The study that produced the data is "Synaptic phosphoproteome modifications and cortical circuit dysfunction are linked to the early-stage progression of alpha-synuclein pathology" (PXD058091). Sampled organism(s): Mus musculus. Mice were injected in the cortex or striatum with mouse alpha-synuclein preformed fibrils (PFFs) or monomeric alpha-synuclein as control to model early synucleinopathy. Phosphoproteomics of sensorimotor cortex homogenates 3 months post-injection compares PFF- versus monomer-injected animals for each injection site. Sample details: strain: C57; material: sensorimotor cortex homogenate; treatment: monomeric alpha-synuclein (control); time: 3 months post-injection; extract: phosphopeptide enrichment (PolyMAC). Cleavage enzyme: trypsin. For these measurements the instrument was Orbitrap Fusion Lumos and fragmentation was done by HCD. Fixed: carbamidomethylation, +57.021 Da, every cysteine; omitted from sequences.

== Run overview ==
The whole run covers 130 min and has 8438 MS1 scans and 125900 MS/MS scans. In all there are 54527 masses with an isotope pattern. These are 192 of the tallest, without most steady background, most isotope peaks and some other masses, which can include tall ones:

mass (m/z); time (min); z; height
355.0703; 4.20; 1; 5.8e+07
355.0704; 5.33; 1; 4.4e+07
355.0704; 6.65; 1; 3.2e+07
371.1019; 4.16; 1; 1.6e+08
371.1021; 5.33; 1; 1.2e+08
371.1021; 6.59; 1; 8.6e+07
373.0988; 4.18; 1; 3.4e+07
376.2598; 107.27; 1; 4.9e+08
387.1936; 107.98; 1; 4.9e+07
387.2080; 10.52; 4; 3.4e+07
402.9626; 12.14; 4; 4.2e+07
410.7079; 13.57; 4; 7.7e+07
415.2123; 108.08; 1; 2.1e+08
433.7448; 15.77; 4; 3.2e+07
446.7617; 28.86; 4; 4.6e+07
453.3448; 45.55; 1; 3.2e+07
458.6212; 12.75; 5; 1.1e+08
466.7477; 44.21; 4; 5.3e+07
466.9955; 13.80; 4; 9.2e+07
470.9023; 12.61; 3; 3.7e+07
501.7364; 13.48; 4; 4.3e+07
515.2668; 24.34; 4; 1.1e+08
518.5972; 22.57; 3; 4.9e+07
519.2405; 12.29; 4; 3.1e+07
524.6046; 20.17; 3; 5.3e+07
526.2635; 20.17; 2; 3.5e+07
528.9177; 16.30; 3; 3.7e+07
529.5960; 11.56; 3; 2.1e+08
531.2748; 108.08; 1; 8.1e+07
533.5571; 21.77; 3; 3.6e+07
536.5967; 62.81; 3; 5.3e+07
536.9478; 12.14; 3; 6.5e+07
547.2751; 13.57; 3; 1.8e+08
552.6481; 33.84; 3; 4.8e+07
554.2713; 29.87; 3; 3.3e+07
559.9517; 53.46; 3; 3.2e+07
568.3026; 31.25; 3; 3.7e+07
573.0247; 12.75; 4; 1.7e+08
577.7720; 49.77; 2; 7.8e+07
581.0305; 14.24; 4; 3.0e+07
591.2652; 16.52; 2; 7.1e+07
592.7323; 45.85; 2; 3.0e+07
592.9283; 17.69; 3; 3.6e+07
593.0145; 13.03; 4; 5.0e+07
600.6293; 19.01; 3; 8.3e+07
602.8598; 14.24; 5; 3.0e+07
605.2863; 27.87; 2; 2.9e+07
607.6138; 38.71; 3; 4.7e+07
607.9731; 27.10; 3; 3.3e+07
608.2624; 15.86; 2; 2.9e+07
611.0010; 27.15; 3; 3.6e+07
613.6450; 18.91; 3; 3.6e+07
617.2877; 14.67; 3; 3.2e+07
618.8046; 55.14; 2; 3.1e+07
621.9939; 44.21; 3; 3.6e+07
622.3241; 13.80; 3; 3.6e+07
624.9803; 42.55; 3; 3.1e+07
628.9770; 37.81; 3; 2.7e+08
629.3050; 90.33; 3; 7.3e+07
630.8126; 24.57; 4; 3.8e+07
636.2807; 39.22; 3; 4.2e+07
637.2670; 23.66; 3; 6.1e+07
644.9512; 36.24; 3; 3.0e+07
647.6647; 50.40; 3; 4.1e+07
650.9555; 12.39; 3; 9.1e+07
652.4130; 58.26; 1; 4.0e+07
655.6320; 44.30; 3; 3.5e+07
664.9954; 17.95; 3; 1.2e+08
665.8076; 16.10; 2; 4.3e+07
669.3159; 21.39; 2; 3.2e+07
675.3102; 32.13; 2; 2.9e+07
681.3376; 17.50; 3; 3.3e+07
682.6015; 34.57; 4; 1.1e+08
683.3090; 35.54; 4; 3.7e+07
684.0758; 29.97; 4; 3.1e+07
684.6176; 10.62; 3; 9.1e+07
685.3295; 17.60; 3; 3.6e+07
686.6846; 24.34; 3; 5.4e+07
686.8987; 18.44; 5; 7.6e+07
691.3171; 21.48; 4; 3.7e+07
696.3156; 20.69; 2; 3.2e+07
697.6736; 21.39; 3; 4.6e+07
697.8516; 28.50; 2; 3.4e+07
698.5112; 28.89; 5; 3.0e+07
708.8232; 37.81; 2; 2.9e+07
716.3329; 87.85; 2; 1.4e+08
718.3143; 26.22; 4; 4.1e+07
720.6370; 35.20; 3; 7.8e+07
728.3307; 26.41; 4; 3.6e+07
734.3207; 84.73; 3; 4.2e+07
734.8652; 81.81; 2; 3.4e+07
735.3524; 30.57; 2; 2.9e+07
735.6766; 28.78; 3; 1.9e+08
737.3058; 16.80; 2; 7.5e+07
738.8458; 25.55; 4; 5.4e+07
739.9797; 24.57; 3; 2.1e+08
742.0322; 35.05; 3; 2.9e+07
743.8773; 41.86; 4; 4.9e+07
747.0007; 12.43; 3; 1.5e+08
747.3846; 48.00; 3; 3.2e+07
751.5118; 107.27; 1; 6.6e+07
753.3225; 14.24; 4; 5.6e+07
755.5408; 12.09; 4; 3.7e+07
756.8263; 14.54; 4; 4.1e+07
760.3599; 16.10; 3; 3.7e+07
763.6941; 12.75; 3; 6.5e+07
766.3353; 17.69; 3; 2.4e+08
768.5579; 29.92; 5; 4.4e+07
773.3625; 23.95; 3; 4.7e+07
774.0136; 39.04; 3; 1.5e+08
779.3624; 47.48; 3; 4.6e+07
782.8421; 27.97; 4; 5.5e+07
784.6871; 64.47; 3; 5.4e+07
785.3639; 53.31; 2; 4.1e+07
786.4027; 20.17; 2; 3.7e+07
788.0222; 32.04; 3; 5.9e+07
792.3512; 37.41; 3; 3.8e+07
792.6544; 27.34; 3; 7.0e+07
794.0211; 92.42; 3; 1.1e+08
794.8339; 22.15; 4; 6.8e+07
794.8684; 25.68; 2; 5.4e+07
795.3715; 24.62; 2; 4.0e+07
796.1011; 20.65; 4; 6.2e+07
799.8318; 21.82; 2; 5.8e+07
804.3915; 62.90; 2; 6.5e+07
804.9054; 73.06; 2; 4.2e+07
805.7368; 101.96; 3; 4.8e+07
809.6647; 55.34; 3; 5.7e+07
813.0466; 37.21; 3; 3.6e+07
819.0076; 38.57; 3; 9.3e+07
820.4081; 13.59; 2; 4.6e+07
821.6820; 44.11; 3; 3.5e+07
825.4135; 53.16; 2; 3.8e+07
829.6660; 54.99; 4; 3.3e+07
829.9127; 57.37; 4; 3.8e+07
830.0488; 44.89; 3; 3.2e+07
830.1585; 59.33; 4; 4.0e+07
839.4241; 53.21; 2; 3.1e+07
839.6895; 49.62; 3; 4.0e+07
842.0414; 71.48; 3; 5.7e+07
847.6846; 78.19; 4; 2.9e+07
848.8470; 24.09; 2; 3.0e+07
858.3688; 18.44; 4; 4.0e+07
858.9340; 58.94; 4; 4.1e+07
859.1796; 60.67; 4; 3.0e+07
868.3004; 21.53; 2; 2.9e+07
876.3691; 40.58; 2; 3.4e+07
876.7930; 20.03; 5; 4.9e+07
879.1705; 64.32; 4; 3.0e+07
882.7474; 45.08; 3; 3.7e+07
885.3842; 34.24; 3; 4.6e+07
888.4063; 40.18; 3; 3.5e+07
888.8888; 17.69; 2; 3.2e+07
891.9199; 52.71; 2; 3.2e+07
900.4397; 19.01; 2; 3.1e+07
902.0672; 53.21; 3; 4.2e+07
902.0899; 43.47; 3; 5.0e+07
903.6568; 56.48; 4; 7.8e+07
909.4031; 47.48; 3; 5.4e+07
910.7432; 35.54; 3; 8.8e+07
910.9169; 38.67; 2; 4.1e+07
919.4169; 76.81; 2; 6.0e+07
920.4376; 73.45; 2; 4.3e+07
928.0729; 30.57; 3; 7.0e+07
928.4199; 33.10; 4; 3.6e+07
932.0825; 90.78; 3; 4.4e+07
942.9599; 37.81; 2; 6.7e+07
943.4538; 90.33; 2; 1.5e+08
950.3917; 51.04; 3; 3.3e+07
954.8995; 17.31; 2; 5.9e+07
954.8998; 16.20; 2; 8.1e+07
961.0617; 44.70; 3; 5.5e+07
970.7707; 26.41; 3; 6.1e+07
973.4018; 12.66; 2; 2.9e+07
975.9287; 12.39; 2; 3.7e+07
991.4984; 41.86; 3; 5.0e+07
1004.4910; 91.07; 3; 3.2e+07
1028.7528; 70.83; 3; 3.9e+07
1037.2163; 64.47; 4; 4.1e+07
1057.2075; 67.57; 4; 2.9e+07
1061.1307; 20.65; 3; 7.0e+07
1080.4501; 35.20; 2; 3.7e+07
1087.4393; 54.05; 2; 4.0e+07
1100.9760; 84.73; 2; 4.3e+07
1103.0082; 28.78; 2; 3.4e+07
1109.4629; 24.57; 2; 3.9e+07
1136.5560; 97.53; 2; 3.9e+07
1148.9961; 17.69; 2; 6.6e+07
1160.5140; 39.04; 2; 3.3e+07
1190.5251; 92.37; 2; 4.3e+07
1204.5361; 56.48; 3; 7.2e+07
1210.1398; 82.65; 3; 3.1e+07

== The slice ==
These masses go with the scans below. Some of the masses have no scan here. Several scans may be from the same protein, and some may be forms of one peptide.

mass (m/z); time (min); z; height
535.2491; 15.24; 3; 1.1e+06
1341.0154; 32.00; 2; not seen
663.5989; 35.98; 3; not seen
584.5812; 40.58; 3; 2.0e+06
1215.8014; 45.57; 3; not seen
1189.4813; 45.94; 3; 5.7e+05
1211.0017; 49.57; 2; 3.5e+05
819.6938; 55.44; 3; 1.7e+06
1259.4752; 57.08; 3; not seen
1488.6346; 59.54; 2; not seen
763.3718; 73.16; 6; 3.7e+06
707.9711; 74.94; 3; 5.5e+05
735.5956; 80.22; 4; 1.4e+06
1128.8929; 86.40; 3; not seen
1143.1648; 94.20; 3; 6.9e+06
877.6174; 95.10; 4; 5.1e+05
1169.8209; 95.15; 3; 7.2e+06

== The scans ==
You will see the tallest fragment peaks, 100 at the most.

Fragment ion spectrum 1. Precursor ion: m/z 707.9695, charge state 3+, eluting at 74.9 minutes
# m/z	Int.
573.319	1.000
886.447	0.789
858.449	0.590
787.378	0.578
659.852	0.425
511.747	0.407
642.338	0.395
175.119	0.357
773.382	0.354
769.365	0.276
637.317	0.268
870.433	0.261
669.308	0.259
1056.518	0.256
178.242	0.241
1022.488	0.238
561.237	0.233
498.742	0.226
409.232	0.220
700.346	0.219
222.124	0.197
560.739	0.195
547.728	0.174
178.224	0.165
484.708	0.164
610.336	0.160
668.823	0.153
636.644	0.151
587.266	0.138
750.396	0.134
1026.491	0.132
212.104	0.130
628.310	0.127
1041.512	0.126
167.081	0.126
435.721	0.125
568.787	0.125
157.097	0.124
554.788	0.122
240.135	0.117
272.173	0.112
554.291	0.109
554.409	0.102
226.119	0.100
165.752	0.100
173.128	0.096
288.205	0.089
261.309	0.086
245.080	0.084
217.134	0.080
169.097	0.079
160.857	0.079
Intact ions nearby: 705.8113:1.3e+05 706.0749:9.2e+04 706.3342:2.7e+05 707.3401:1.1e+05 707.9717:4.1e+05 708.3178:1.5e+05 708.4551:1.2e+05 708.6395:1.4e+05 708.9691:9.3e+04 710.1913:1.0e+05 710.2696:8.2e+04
Ion assignments:
175.119  y1 +R
288.205  y2 +L
573.319  y5 +PGM
484.708  y8++ +PMS[Phospho]
587.266  b5
700.346  b6 +I
787.378  b7 +S
886.447  b8 +V
642.338  y6-H3PO4
773.382  y7-H3PO4
870.433  y8-H3PO4
435.721  y8-H3PO4++
769.365  b7-H2O
1056.518  b10-H3PO4
858.449  a8
Sequence: MDRPSISVTS[Phospho]PMS[Phospho]PGMLR
Confidence: 0.80
Lower-ranked matches: MDRPSISVT[Phospho]SPMS[Phospho]PGMLR - 0.20
Localization is not certain.

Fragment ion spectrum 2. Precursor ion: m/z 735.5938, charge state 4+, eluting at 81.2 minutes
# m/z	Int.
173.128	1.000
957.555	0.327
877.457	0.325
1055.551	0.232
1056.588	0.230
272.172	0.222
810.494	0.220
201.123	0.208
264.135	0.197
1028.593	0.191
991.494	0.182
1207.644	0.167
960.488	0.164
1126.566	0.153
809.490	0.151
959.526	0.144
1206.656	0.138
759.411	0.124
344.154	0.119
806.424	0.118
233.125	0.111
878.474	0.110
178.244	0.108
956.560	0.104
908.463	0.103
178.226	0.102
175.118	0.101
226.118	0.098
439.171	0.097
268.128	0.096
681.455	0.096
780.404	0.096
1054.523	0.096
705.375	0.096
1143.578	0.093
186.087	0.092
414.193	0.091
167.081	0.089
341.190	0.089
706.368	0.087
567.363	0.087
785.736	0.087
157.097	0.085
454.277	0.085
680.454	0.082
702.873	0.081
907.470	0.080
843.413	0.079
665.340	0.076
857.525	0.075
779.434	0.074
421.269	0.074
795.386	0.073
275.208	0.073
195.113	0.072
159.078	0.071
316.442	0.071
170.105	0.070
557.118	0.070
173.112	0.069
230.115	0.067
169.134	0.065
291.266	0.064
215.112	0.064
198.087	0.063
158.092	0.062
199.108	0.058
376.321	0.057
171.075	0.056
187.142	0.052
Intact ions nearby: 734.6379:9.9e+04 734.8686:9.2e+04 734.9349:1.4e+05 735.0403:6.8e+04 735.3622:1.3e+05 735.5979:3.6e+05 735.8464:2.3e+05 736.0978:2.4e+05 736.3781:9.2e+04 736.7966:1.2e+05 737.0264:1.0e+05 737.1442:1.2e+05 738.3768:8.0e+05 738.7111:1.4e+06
Ion assignments:
275.208  y2 +KK
705.375  y6
806.424  y7 +T
877.457  y8 +A
991.494  y9 +N
702.873  y13++
759.411  y14++ +L
201.123  b2 +SL
173.128  a2
Sequence: SLSTS[Phospho]GES[Phospho]LYHVLGLDKNATSDDIKK via the M+1 peak
Confidence: 0.15
Lower-ranked matches: SLS[Phospho]TSGES[Phospho]LYHVLGLDKNATSDDIKK via the M+1 peak - 0.10; SLS[Phospho]TS[Phospho]GESLYHVLGLDKNATSDDIKK via the M+1 peak - 0.10; SLST[Phospho]SGES[Phospho]LYHVLGLDKNATSDDIKK via the M+1 peak - 0.10
Localization is not certain.

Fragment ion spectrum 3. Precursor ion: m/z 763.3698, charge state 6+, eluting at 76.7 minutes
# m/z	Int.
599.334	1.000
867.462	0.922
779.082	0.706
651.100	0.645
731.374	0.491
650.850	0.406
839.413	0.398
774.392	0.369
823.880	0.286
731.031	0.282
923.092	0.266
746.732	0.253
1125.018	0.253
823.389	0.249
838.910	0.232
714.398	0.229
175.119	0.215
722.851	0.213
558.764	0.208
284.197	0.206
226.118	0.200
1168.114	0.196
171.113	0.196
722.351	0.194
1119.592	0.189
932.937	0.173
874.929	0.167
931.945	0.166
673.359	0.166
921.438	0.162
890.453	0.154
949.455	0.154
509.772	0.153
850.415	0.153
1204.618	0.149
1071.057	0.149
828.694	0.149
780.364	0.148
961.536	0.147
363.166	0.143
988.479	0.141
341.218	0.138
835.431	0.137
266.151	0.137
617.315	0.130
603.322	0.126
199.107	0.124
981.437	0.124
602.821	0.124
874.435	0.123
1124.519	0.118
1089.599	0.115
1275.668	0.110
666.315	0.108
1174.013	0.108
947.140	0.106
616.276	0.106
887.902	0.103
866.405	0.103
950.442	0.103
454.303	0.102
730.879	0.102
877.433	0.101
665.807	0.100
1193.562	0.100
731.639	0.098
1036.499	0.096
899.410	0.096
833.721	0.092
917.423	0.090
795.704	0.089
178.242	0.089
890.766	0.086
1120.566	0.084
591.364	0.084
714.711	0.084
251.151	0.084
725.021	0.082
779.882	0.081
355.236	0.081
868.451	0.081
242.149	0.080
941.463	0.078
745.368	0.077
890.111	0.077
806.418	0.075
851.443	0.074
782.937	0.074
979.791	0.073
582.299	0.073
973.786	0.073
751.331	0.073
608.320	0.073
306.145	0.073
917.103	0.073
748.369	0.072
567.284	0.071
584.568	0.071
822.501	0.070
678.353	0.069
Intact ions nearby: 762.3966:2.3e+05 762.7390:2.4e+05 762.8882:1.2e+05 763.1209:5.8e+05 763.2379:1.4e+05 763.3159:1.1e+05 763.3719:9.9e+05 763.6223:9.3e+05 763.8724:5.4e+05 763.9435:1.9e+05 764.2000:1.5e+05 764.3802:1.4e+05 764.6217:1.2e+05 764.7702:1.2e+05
Ion assignments: nothing assigned
Sequence: unidentified

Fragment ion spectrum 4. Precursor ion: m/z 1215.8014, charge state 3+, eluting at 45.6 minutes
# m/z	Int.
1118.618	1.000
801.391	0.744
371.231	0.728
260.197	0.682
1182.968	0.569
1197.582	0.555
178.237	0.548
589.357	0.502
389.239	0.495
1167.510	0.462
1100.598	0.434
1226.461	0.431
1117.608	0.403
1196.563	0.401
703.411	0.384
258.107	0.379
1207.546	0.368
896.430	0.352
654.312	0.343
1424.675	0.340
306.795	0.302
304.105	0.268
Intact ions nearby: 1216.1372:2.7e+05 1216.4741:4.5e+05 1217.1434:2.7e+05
Ion assignments:
260.197  y2 +LK
389.239  y3 +E
589.357  y5 +TV
1226.461  b11
371.231  y3-H2O
258.107  int EAG
Sequence: GQDNQDSSHQESSLQQEAGEDS[Phospho]VS[Phospho]S[Phospho]GETVELK
Confidence: 0.25
Lower-ranked matches: GQDNQDSSHQESS[Phospho]LQQEAGEDS[Phospho]VS[Phospho]SGETVELK - 0.05; GQDNQDSSHQESS[Phospho]LQQEAGEDSVS[Phospho]S[Phospho]GETVELK - 0.05; GQDNQDSSHQESS[Phospho]LQQEAGEDS[Phospho]VSS[Phospho]GETVELK - 0.05
Localization is not certain.

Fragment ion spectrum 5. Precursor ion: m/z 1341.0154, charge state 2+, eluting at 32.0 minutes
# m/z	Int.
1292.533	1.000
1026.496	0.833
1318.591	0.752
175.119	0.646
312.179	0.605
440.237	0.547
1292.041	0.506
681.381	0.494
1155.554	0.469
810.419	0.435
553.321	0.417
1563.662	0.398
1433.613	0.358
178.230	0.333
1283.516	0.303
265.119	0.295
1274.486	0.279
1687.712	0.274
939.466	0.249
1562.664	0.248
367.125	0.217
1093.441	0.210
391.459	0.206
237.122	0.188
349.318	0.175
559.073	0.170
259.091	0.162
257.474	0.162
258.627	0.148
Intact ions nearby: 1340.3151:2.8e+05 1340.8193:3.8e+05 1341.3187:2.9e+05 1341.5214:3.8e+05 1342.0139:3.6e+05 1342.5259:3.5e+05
Ion assignments:
175.119  y1 +R
312.179  y2 +H
440.237  y3 +Q
553.321  y4 +L
681.381  y5 +Q
810.419  y6 +E
939.466  y7 +E
1026.496  y8 +S
1155.554  y9 +E
1318.591  y10 +Y
1433.613  y11 +D
1562.664  y12 +E
265.119  b2 +YT
237.122  a2
1292.041  precursor-H3PO4++
259.091  int EE
1292.533  precursor-H3PO4++ 13C
1563.662  y12 13C
Sequence: YTDQS[Phospho]GEEEEDYESEEQLQHR
Confidence: 0.95
Lower-ranked matches: YT[Phospho]DQSGEEEEDYESEEQLQHR - 0.05
Localization is not certain.

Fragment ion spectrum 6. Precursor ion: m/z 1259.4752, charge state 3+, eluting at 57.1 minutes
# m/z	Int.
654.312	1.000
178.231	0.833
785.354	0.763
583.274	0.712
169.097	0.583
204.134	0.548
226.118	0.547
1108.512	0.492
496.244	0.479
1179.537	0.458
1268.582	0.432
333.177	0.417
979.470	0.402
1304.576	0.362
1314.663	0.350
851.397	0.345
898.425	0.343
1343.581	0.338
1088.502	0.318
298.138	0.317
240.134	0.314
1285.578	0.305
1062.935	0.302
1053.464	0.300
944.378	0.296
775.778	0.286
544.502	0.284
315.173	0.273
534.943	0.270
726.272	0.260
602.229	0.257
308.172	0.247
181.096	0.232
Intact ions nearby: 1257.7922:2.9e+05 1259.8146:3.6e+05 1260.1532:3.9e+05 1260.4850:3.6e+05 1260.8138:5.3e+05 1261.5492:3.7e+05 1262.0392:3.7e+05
Ion assignments:
204.134  y2 +GK
333.177  y3 +E
496.244  y4 +Y
583.274  y5 +S
654.312  y6 +A
785.354  y7 +M
1285.578  y12
298.138  b3-H2O
602.229  b6-H3PO4
Sequence: VTDCGS[Phospho]PEDSGPQDEPSYCNSEDSGQLMASYEGK
Confidence: 0.50
Lower-ranked matches: VTDCGSPEDSGPQDEPS[Phospho]YCNSEDSGQLMASYEGK - 0.10; VTDCGSPEDSGPQDEPSYCNS[Phospho]EDSGQLMASYEGK - 0.10; VTDCGSPEDS[Phospho]GPQDEPSYCNSEDSGQLMASYEGK - 0.10
Localization is not certain.

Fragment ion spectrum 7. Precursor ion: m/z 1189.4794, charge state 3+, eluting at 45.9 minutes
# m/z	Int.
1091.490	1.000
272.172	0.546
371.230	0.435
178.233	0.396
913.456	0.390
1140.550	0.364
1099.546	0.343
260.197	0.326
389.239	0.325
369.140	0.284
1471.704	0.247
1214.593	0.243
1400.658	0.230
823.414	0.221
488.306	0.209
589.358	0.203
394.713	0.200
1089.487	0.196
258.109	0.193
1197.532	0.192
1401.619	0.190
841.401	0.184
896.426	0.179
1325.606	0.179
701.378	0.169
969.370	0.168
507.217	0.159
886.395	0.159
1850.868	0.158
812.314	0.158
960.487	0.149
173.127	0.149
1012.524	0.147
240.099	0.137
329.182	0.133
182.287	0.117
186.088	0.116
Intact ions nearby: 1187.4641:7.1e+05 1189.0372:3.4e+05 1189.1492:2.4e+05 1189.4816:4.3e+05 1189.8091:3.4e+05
Ion assignments:
260.197  y2 +LK
389.239  y3 +E
488.306  y4 +V
589.358  y5 +T
186.088  b2 +GQ
969.370  b9
371.230  y3-H2O
701.378  y6-NH3
1197.532  y11-H3PO4
240.099  int EAG-H2O
258.109  int EAG
329.182  int SLQ
Sequence: GQDNQDSSHQESSLQQEAGEDSVS[Phospho]S[Phospho]GETVELK via the M+1 peak
Confidence: 0.15
Lower-ranked matches: GQDNQDSSHQESSLQQEAGEDS[Phospho]VS[Phospho]SGETVELK via the M+1 peak - 0.15; GQDNQDSSHQESSLQQEAGEDS[Phospho]VSS[Phospho]GETVELK via the M+1 peak - 0.15
Localization is not certain.

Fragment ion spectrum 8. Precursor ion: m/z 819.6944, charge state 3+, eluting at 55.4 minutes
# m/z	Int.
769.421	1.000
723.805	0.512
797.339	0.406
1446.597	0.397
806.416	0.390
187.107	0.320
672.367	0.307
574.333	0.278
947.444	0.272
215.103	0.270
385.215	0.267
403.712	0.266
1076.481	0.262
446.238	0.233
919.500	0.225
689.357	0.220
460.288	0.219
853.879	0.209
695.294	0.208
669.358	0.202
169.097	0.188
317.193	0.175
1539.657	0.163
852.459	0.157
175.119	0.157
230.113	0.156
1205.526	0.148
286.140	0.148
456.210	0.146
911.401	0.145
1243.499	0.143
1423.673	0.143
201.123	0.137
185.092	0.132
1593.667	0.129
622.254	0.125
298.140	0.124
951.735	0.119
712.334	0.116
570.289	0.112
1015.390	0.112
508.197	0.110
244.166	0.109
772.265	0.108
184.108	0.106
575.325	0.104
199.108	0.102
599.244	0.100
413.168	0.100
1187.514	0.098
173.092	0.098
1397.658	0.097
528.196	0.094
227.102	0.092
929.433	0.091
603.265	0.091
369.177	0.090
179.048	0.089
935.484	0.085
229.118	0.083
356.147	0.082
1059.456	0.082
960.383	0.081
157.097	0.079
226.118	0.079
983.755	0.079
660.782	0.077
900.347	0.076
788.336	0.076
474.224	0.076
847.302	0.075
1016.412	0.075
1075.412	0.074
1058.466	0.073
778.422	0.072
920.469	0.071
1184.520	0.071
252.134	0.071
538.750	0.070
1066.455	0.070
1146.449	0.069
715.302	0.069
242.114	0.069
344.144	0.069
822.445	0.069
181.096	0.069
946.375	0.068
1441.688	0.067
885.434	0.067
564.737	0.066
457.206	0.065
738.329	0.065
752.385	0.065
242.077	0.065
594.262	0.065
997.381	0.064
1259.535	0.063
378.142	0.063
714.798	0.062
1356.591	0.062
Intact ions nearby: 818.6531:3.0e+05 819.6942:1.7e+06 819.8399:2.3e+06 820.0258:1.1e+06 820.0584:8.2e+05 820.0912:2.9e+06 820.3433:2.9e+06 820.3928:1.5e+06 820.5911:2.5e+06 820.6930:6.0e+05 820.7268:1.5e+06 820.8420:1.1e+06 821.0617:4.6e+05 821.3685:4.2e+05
Ion assignments:
175.119  y1 +R
460.288  y4 +ALT
672.367  y6 +PD
769.421  y7 +P
385.215  y7++
215.103  b2 +DV
286.140  b3 +A
474.224  b5 +TS
752.385  y7-NH3
852.459  y8-H3PO4
369.177  b4-H2O
456.210  b5-H2O
187.107  a2
378.142  int PIS[Phospho]
Sequence: DVATSPIS[Phospho]PTENNTT[Phospho]PPDALTR
Confidence: 0.45
Lower-ranked matches: DVATSPISPT[Phospho]ENNTT[Phospho]PPDALTR - 0.10; DVATSPISPTENNT[Phospho]T[Phospho]PPDALTR - 0.05; DVATS[Phospho]PISPTENNTT[Phospho]PPDALTR - 0.05
Localization is not certain.

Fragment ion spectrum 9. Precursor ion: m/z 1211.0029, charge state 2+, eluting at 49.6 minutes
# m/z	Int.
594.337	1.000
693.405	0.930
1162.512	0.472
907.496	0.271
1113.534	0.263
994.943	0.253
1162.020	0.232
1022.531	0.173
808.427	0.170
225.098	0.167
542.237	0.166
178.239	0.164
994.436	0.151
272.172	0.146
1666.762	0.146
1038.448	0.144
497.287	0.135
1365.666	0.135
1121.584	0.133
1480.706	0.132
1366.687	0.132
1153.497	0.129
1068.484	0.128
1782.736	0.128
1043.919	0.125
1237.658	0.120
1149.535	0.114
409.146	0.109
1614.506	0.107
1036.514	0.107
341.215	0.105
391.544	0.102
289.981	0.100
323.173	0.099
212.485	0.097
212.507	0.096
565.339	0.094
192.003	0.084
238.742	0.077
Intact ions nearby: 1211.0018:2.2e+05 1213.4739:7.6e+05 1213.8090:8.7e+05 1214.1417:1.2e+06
Ion assignments:
272.172  y2 +PR
497.287  y5 +GPA
594.337  y6 +P
693.405  y7 +V
808.427  y8 +D
907.496  y9 +V
1022.531  y10 +D
1121.584  y11 +V
1365.666  y13 +ED
1480.706  y14 +D
1666.762  y16 +GE
994.436  y19-H3PO4++
542.237  b5-H3PO4
1162.020  precursor-H3PO4++
225.098  int SH
323.173  int PGPA
994.943  y19-H3PO4++ 13C
1162.512  precursor-H3PO4++ 13C
Sequence: TFSHS[Phospho]DGEDEDVDVDVPGPAPR
Confidence: 0.70
Lower-ranked matches: TFS[Phospho]HSDGEDEDVDVDVPGPAPR - 0.20; T[Phospho]FSHSDGEDEDVDVDVPGPAPR - 0.10
Localization is not certain.

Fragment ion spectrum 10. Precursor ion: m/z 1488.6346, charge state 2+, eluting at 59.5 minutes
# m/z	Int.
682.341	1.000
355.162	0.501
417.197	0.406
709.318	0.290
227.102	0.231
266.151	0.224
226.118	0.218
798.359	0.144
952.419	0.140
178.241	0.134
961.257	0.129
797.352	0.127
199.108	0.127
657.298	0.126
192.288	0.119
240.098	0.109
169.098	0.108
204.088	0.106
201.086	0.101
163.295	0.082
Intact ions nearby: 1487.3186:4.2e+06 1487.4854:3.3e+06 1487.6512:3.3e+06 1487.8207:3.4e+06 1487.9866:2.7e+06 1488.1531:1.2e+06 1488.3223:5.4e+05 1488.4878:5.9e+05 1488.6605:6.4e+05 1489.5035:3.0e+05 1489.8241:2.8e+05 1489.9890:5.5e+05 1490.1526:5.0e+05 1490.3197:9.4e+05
Ion assignments: nothing assigned
Sequence: no reliable match

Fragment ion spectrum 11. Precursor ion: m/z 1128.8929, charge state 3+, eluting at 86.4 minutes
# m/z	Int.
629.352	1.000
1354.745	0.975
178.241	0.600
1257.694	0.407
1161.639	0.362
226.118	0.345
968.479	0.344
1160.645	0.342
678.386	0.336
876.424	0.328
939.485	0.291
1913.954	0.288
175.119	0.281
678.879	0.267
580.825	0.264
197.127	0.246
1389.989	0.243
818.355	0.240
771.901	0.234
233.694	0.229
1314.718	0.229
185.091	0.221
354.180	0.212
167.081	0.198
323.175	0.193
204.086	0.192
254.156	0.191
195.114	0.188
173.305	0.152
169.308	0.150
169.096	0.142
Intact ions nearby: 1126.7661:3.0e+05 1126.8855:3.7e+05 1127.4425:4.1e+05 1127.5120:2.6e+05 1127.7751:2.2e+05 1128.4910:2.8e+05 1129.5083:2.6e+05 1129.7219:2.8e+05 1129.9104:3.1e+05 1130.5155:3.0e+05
Ion assignments:
175.119  y1 +R
1160.645  y11
580.825  y11++
1257.694  y12 +P
629.352  y12++
1354.745  y13 +P
169.096  b2 +AP
226.118  int PGA
354.180  int PGAQ
1161.639  y11 13C
Sequence: APPS[Phospho]PHIAPSPWGPSSPTGQPPPGAQSSVVIFR via the M+1 peak
Confidence: 0.35
Lower-ranked matches: APPSPHIAPS[Phospho]PWGPSSPTGQPPPGAQSSVVIFR via the M+1 peak - 0.15; APPSPHIAPSPWGPSS[Phospho]PTGQPPPGAQSSVVIFR via the M+1 peak - 0.05
Localization is not certain.

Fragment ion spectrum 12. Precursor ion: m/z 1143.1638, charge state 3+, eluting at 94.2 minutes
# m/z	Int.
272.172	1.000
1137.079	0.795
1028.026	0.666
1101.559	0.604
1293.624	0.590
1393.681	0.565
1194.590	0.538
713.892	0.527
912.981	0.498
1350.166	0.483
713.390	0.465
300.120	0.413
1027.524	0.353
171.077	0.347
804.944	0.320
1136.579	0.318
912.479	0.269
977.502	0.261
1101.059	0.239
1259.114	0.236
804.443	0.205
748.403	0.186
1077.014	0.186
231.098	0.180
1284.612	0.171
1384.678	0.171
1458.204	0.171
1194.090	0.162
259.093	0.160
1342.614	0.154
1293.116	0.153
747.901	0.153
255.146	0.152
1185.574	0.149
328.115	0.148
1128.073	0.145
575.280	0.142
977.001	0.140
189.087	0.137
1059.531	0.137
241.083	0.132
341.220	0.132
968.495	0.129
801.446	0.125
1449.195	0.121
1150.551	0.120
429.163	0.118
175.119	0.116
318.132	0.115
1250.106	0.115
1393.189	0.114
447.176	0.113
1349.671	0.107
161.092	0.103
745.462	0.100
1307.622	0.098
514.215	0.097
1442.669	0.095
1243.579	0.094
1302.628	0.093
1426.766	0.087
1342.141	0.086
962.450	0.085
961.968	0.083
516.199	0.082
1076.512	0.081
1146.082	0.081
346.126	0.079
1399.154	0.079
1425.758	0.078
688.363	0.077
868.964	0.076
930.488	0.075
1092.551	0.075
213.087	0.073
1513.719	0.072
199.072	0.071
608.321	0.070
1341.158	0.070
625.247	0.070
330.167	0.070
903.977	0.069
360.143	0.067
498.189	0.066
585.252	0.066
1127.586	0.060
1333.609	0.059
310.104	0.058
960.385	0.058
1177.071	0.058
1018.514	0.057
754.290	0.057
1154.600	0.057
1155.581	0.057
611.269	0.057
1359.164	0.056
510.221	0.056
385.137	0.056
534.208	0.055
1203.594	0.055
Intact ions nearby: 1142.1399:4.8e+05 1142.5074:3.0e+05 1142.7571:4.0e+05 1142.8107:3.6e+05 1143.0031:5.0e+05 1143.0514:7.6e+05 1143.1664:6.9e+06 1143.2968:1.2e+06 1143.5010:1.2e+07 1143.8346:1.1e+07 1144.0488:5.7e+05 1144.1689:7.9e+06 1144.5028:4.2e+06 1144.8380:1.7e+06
Ion assignments:
175.119  y1 +R
272.172  y2 +P
575.280  y5 +SSE
688.363  y6 +L
801.446  y7 +L
930.488  y8 +E
1059.531  y9 +E
608.321  y10++ +R
1425.758  y12 +PI
713.390  y12++
1076.512  y18++
1185.574  y20++ +AF
189.087  b2 +ST
318.132  b3 +E
447.176  b4 +E
534.208  b5 +S
255.146  y2-NH3
912.479  y8-H2O
747.901  y13-H3PO4++
804.443  y14-H3PO4++
868.964  y15-H3PO4++
977.001  y17-H3PO4++
1027.524  y18-H3PO4++
1101.059  y19-H3PO4++
1136.579  y20-H3PO4++
1194.090  y21-H3PO4++
171.077  b2-H2O
300.120  b3-H2O
429.163  b4-H2O
516.199  b5-H2O
960.385  b9-H3PO4
161.092  a2
328.115  int EES-H2O
330.167  int ESL
346.126  int EES
360.143  int TEE
713.892  y12++ 13C
748.403  y13-H3PO4++ 13C
804.944  y14-H3PO4++ 13C
977.502  y17-H3PO4++ 13C
1028.026  y18-H3PO4++ 13C
1077.014  y18++ 13C
1101.559  y19-H3PO4++ 13C
1137.079  y20-H3PO4++ 13C
1426.766  y12 13C
Sequence: STEESLS[Phospho]EDAFTESELS[Phospho]PIREELLSSEPR
Confidence: 0.85
Lower-ranked matches: STEES[Phospho]LSEDAFTESELS[Phospho]PIREELLSSEPR - 0.15
Localization is not certain.

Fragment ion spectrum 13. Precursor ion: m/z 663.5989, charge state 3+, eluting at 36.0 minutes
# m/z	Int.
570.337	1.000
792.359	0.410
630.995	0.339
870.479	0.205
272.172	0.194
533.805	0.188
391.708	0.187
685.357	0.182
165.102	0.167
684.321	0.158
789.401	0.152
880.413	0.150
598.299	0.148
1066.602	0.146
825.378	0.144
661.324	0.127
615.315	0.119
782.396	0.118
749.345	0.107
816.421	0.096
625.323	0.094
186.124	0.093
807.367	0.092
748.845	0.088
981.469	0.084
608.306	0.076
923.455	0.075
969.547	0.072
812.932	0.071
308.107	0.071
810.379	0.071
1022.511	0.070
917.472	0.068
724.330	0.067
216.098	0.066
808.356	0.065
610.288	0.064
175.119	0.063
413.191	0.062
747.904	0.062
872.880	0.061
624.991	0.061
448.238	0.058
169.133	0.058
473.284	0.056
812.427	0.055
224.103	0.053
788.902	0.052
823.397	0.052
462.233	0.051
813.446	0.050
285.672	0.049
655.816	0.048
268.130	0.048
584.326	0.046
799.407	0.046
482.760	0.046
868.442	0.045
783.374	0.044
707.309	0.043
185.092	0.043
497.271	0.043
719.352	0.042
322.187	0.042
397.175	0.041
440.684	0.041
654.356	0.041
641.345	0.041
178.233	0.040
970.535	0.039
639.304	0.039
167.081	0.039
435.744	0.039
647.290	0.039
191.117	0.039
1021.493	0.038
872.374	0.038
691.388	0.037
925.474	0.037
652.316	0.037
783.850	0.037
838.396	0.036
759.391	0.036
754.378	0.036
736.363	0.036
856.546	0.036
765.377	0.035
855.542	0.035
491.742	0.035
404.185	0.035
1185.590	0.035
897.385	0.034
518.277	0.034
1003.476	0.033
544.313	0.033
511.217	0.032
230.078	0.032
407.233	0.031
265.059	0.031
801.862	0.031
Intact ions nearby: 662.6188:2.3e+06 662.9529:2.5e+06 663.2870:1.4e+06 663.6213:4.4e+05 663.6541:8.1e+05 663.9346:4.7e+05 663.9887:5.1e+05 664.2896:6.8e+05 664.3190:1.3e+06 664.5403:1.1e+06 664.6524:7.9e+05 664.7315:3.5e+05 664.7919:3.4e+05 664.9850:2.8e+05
Ion assignments:
175.119  y1 +R
272.172  y2 +P
685.357  y5 +PRC
391.708  y6++ +P
647.290  y10++
308.107  b2 +FC
765.377  y6-NH3
482.760  y8-H3PO4++
518.277  y9-H3PO4++
598.299  y10-H3PO4++
684.321  y12-H3PO4++
748.845  y13-H3PO4++
792.359  y14-H3PO4++
872.374  y15-H3PO4++
749.345  y13-H3PO4++ 13C
872.880  y15-H3PO4++ 13C
Sequence: FCSEGDCAIS[Phospho]PPRCPR
Confidence: 0.99

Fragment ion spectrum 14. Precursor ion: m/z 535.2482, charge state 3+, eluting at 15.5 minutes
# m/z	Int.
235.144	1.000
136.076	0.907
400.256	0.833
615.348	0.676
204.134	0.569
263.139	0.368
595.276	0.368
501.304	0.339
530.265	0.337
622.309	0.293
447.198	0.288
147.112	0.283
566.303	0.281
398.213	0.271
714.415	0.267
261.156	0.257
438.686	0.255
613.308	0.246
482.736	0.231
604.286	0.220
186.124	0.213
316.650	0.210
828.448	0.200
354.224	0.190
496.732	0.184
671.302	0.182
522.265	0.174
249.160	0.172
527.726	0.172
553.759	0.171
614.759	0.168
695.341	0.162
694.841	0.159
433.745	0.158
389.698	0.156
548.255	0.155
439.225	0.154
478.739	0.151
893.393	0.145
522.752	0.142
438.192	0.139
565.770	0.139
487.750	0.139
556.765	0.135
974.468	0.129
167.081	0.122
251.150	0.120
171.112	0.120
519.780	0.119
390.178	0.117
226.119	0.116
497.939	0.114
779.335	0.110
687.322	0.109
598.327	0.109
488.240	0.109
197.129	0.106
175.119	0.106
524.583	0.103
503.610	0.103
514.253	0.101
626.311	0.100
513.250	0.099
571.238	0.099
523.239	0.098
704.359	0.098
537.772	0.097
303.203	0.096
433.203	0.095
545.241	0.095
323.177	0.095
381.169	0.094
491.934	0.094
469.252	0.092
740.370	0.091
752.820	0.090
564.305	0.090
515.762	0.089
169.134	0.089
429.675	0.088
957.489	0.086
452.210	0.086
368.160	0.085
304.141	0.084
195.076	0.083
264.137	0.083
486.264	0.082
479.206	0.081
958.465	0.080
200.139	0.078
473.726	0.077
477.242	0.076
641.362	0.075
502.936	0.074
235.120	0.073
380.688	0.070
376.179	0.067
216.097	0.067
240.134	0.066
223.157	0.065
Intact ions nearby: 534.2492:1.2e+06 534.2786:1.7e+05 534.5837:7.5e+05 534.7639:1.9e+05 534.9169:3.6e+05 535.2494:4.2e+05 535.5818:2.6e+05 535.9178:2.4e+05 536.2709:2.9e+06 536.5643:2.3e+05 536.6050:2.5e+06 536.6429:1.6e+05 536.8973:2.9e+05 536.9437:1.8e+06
Ion assignments:
147.112  y1 +K
261.156  y2 +N
398.213  y3 +H
469.252  y4 +A
566.303  y5 +P
740.370  y7 +SS
439.225  y8++ +H
974.468  y9 +P
487.750  y9++
571.238  y10++ +S[Phospho]
614.759  y11++ +S
671.302  y12++ +I
752.820  y13++ +Y
263.139  b2 +VY
478.739  y9-H2O++
565.770  y11-H3PO4++
622.309  y12-H3PO4++
235.144  a2
136.076  Y immonium
Sequence: VYISS[Phospho]PHSSPAHNK
Confidence: 0.60
Lower-ranked matches: VYISSPHSS[Phospho]PAHNK - 0.20; VYISSPHS[Phospho]SPAHNK - 0.10; VYIS[Phospho]SPHSSPAHNK - 0.05
Localization is not certain.

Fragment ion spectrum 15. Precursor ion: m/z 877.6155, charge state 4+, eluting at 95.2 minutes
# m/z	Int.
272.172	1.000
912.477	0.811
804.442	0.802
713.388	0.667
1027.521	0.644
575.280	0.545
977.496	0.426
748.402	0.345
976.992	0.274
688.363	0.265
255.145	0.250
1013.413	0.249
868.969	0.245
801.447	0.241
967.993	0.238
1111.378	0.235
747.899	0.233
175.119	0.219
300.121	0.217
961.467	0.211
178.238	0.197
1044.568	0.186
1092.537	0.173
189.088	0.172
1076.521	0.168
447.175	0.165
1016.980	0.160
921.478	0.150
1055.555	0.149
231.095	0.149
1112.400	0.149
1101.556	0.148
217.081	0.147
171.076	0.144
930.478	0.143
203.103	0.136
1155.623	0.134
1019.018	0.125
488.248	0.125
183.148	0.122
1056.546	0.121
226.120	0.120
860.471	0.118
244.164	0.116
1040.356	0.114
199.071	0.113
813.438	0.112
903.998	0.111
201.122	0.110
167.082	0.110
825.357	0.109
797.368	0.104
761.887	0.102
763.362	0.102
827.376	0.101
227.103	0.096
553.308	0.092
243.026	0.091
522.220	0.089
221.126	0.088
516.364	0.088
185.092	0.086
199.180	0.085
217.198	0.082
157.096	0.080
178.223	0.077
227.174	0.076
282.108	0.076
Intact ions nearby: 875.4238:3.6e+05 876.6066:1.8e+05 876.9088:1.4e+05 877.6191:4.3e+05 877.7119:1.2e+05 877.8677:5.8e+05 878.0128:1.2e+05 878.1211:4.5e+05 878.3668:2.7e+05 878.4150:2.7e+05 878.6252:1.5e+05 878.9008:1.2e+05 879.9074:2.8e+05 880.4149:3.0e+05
Against scan 12, the neutral mass is about 79.96 Da heavier. Recurring here: scan 12's y1, y2, y5, y6, y7, y8, y12++ and y18++.
Ion assignments:
175.119  y1 +R
272.172  y2 +P
488.248  y4 +SE
575.280  y5 +S
688.363  y6 +L
801.447  y7 +L
930.478  y8 +E
713.388  y12++
961.467  y16++
1076.521  y18++ +TE
189.088  b2 +ST
447.175  b4 +EE
255.145  y2-NH3
912.477  y8-H2O
747.899  y13-H3PO4++
804.442  y14-H3PO4++
868.969  y15-H3PO4++
976.992  y17-H3PO4++
1016.980  y17-H2O++
1027.521  y18-H3PO4++
171.076  b2-H2O
300.121  b3-H2O
1040.356  b9-H3PO4
1111.378  b10-H3PO4
199.071  int ES-H2O
199.180  int LL-CO
201.122  int LS
203.103  int TE-CO
217.081  int ES
227.103  int EP
227.174  int LL
231.095  int TE
748.402  y13-H3PO4++ 13C
977.496  y17-H3PO4++ 13C
Sequence: STEES[Phospho]LS[Phospho]EDAFTESELS[Phospho]PIREELLSSEPR
Confidence: 0.85

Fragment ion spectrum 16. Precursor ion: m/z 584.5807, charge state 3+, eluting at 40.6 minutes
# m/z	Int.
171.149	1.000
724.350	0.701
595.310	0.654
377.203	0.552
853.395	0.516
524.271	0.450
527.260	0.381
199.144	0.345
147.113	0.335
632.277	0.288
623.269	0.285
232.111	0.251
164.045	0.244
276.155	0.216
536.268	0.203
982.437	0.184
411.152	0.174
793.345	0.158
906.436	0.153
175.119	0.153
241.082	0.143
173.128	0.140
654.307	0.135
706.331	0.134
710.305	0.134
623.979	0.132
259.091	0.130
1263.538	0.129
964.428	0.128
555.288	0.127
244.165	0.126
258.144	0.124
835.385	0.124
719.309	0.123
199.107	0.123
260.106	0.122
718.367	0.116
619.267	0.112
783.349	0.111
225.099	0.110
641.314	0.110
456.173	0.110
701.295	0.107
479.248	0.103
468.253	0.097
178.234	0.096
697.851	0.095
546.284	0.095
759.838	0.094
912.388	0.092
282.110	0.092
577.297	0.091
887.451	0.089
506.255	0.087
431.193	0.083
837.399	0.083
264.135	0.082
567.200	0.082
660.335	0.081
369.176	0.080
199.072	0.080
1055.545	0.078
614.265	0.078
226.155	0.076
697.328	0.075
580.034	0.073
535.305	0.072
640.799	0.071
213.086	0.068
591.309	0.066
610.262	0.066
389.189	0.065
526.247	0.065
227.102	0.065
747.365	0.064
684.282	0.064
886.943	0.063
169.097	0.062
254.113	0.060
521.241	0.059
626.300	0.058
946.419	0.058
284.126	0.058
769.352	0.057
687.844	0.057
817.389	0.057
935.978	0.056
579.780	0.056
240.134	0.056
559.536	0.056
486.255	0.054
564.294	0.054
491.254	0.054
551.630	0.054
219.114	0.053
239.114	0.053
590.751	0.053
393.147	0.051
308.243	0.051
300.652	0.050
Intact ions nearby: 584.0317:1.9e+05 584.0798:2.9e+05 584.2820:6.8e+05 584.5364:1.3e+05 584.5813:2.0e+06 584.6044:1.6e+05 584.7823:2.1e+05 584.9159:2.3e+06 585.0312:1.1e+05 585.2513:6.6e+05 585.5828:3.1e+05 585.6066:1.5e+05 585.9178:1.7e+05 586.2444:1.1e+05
Ion assignments:
147.113  y1 +K
276.155  y2 +E
377.203  y3 +T
524.271  y4 +F
595.310  y5 +A
724.350  y6 +E
853.395  y7 +E
982.437  y8 +E
199.144  b2 +VV
258.144  y2-H2O
506.255  y4-H2O
577.297  y5-H2O
835.385  y7-H2O
964.428  y8-H2O
590.751  y10-H3PO4++
171.149  a2
219.114  int AF
241.082  int EE-H2O
259.091  int EE
Sequence: VVSSTS[Phospho]EEEEAFTEK
Confidence: 0.45
Lower-ranked matches: VVSS[Phospho]TSEEEEAFTEK - 0.20; VVS[Phospho]STSEEEEAFTEK - 0.15; VVSST[Phospho]SEEEEAFTEK - 0.10
Localization is not certain.

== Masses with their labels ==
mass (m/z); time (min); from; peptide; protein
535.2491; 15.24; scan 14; VYISS[Phospho]PHSSPAHNK (site uncertain); Wdr11
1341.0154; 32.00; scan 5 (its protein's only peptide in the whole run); YTDQS[Phospho]GEEEEDYESEEQLQHR (site uncertain); Coq9 (rests on one peptide)
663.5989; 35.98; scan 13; FCSEGDCAIS[Phospho]PPRCPR; Psd
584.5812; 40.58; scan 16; VVSSTS[Phospho]EEEEAFTEK (site uncertain); Oxr1
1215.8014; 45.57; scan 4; GQDNQDSSHQESSLQQEAGEDS[Phospho]VS[Phospho]S[Phospho]GETVELK (only a guess); Oxr1, if the peptide is right
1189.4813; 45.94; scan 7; GQDNQDSSHQESSLQQEAGEDSVS[Phospho]S[Phospho]GETVELK via the M+1 peak (only a guess); Oxr1, if the peptide is right
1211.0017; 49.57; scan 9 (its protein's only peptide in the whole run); TFSHS[Phospho]DGEDEDVDVDVPGPAPR (site uncertain); Pde8a (rests on one peptide)
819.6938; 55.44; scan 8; DVATSPIS[Phospho]PTENNTT[Phospho]PPDALTR (only a guess); Pak1, if the peptide is right
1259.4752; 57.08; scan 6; VTDCGS[Phospho]PEDSGPQDEPSYCNSEDSGQLMASYEGK (only a guess); Gba2, if the peptide is right
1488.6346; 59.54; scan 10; no label; -
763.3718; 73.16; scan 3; no label; -
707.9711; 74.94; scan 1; MDRPSISVTS[Phospho]PMS[Phospho]PGMLR (site uncertain); Rims2
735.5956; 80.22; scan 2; SLSTS[Phospho]GES[Phospho]LYHVLGLDKNATSDDIKK via the M+1 peak (only a guess); Dnajc5, if the peptide is right
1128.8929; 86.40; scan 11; APPS[Phospho]PHIAPSPWGPSSPTGQPPPGAQSSVVIFR via the M+1 peak (only a guess); Psd, if the peptide is right
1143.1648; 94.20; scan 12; STEESLS[Phospho]EDAFTESELS[Phospho]PIREELLSSEPR (site uncertain); Oxr1
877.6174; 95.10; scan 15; STEES[Phospho]LS[Phospho]EDAFTESELS[Phospho]PIREELLSSEPR; Oxr1
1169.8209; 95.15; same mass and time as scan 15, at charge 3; STEES[Phospho]LS[Phospho]EDAFTESELS[Phospho]PIREELLSSEPR; Oxr1

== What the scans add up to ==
- Scans 12, 15 and 16: 2 peptides of Oxidation resistance protein 1 (Oxr1, E9Q0A7). These scans cover residues 192-206 and 323-351 of its 832 residues. Scans 4 and 7 may belong here too.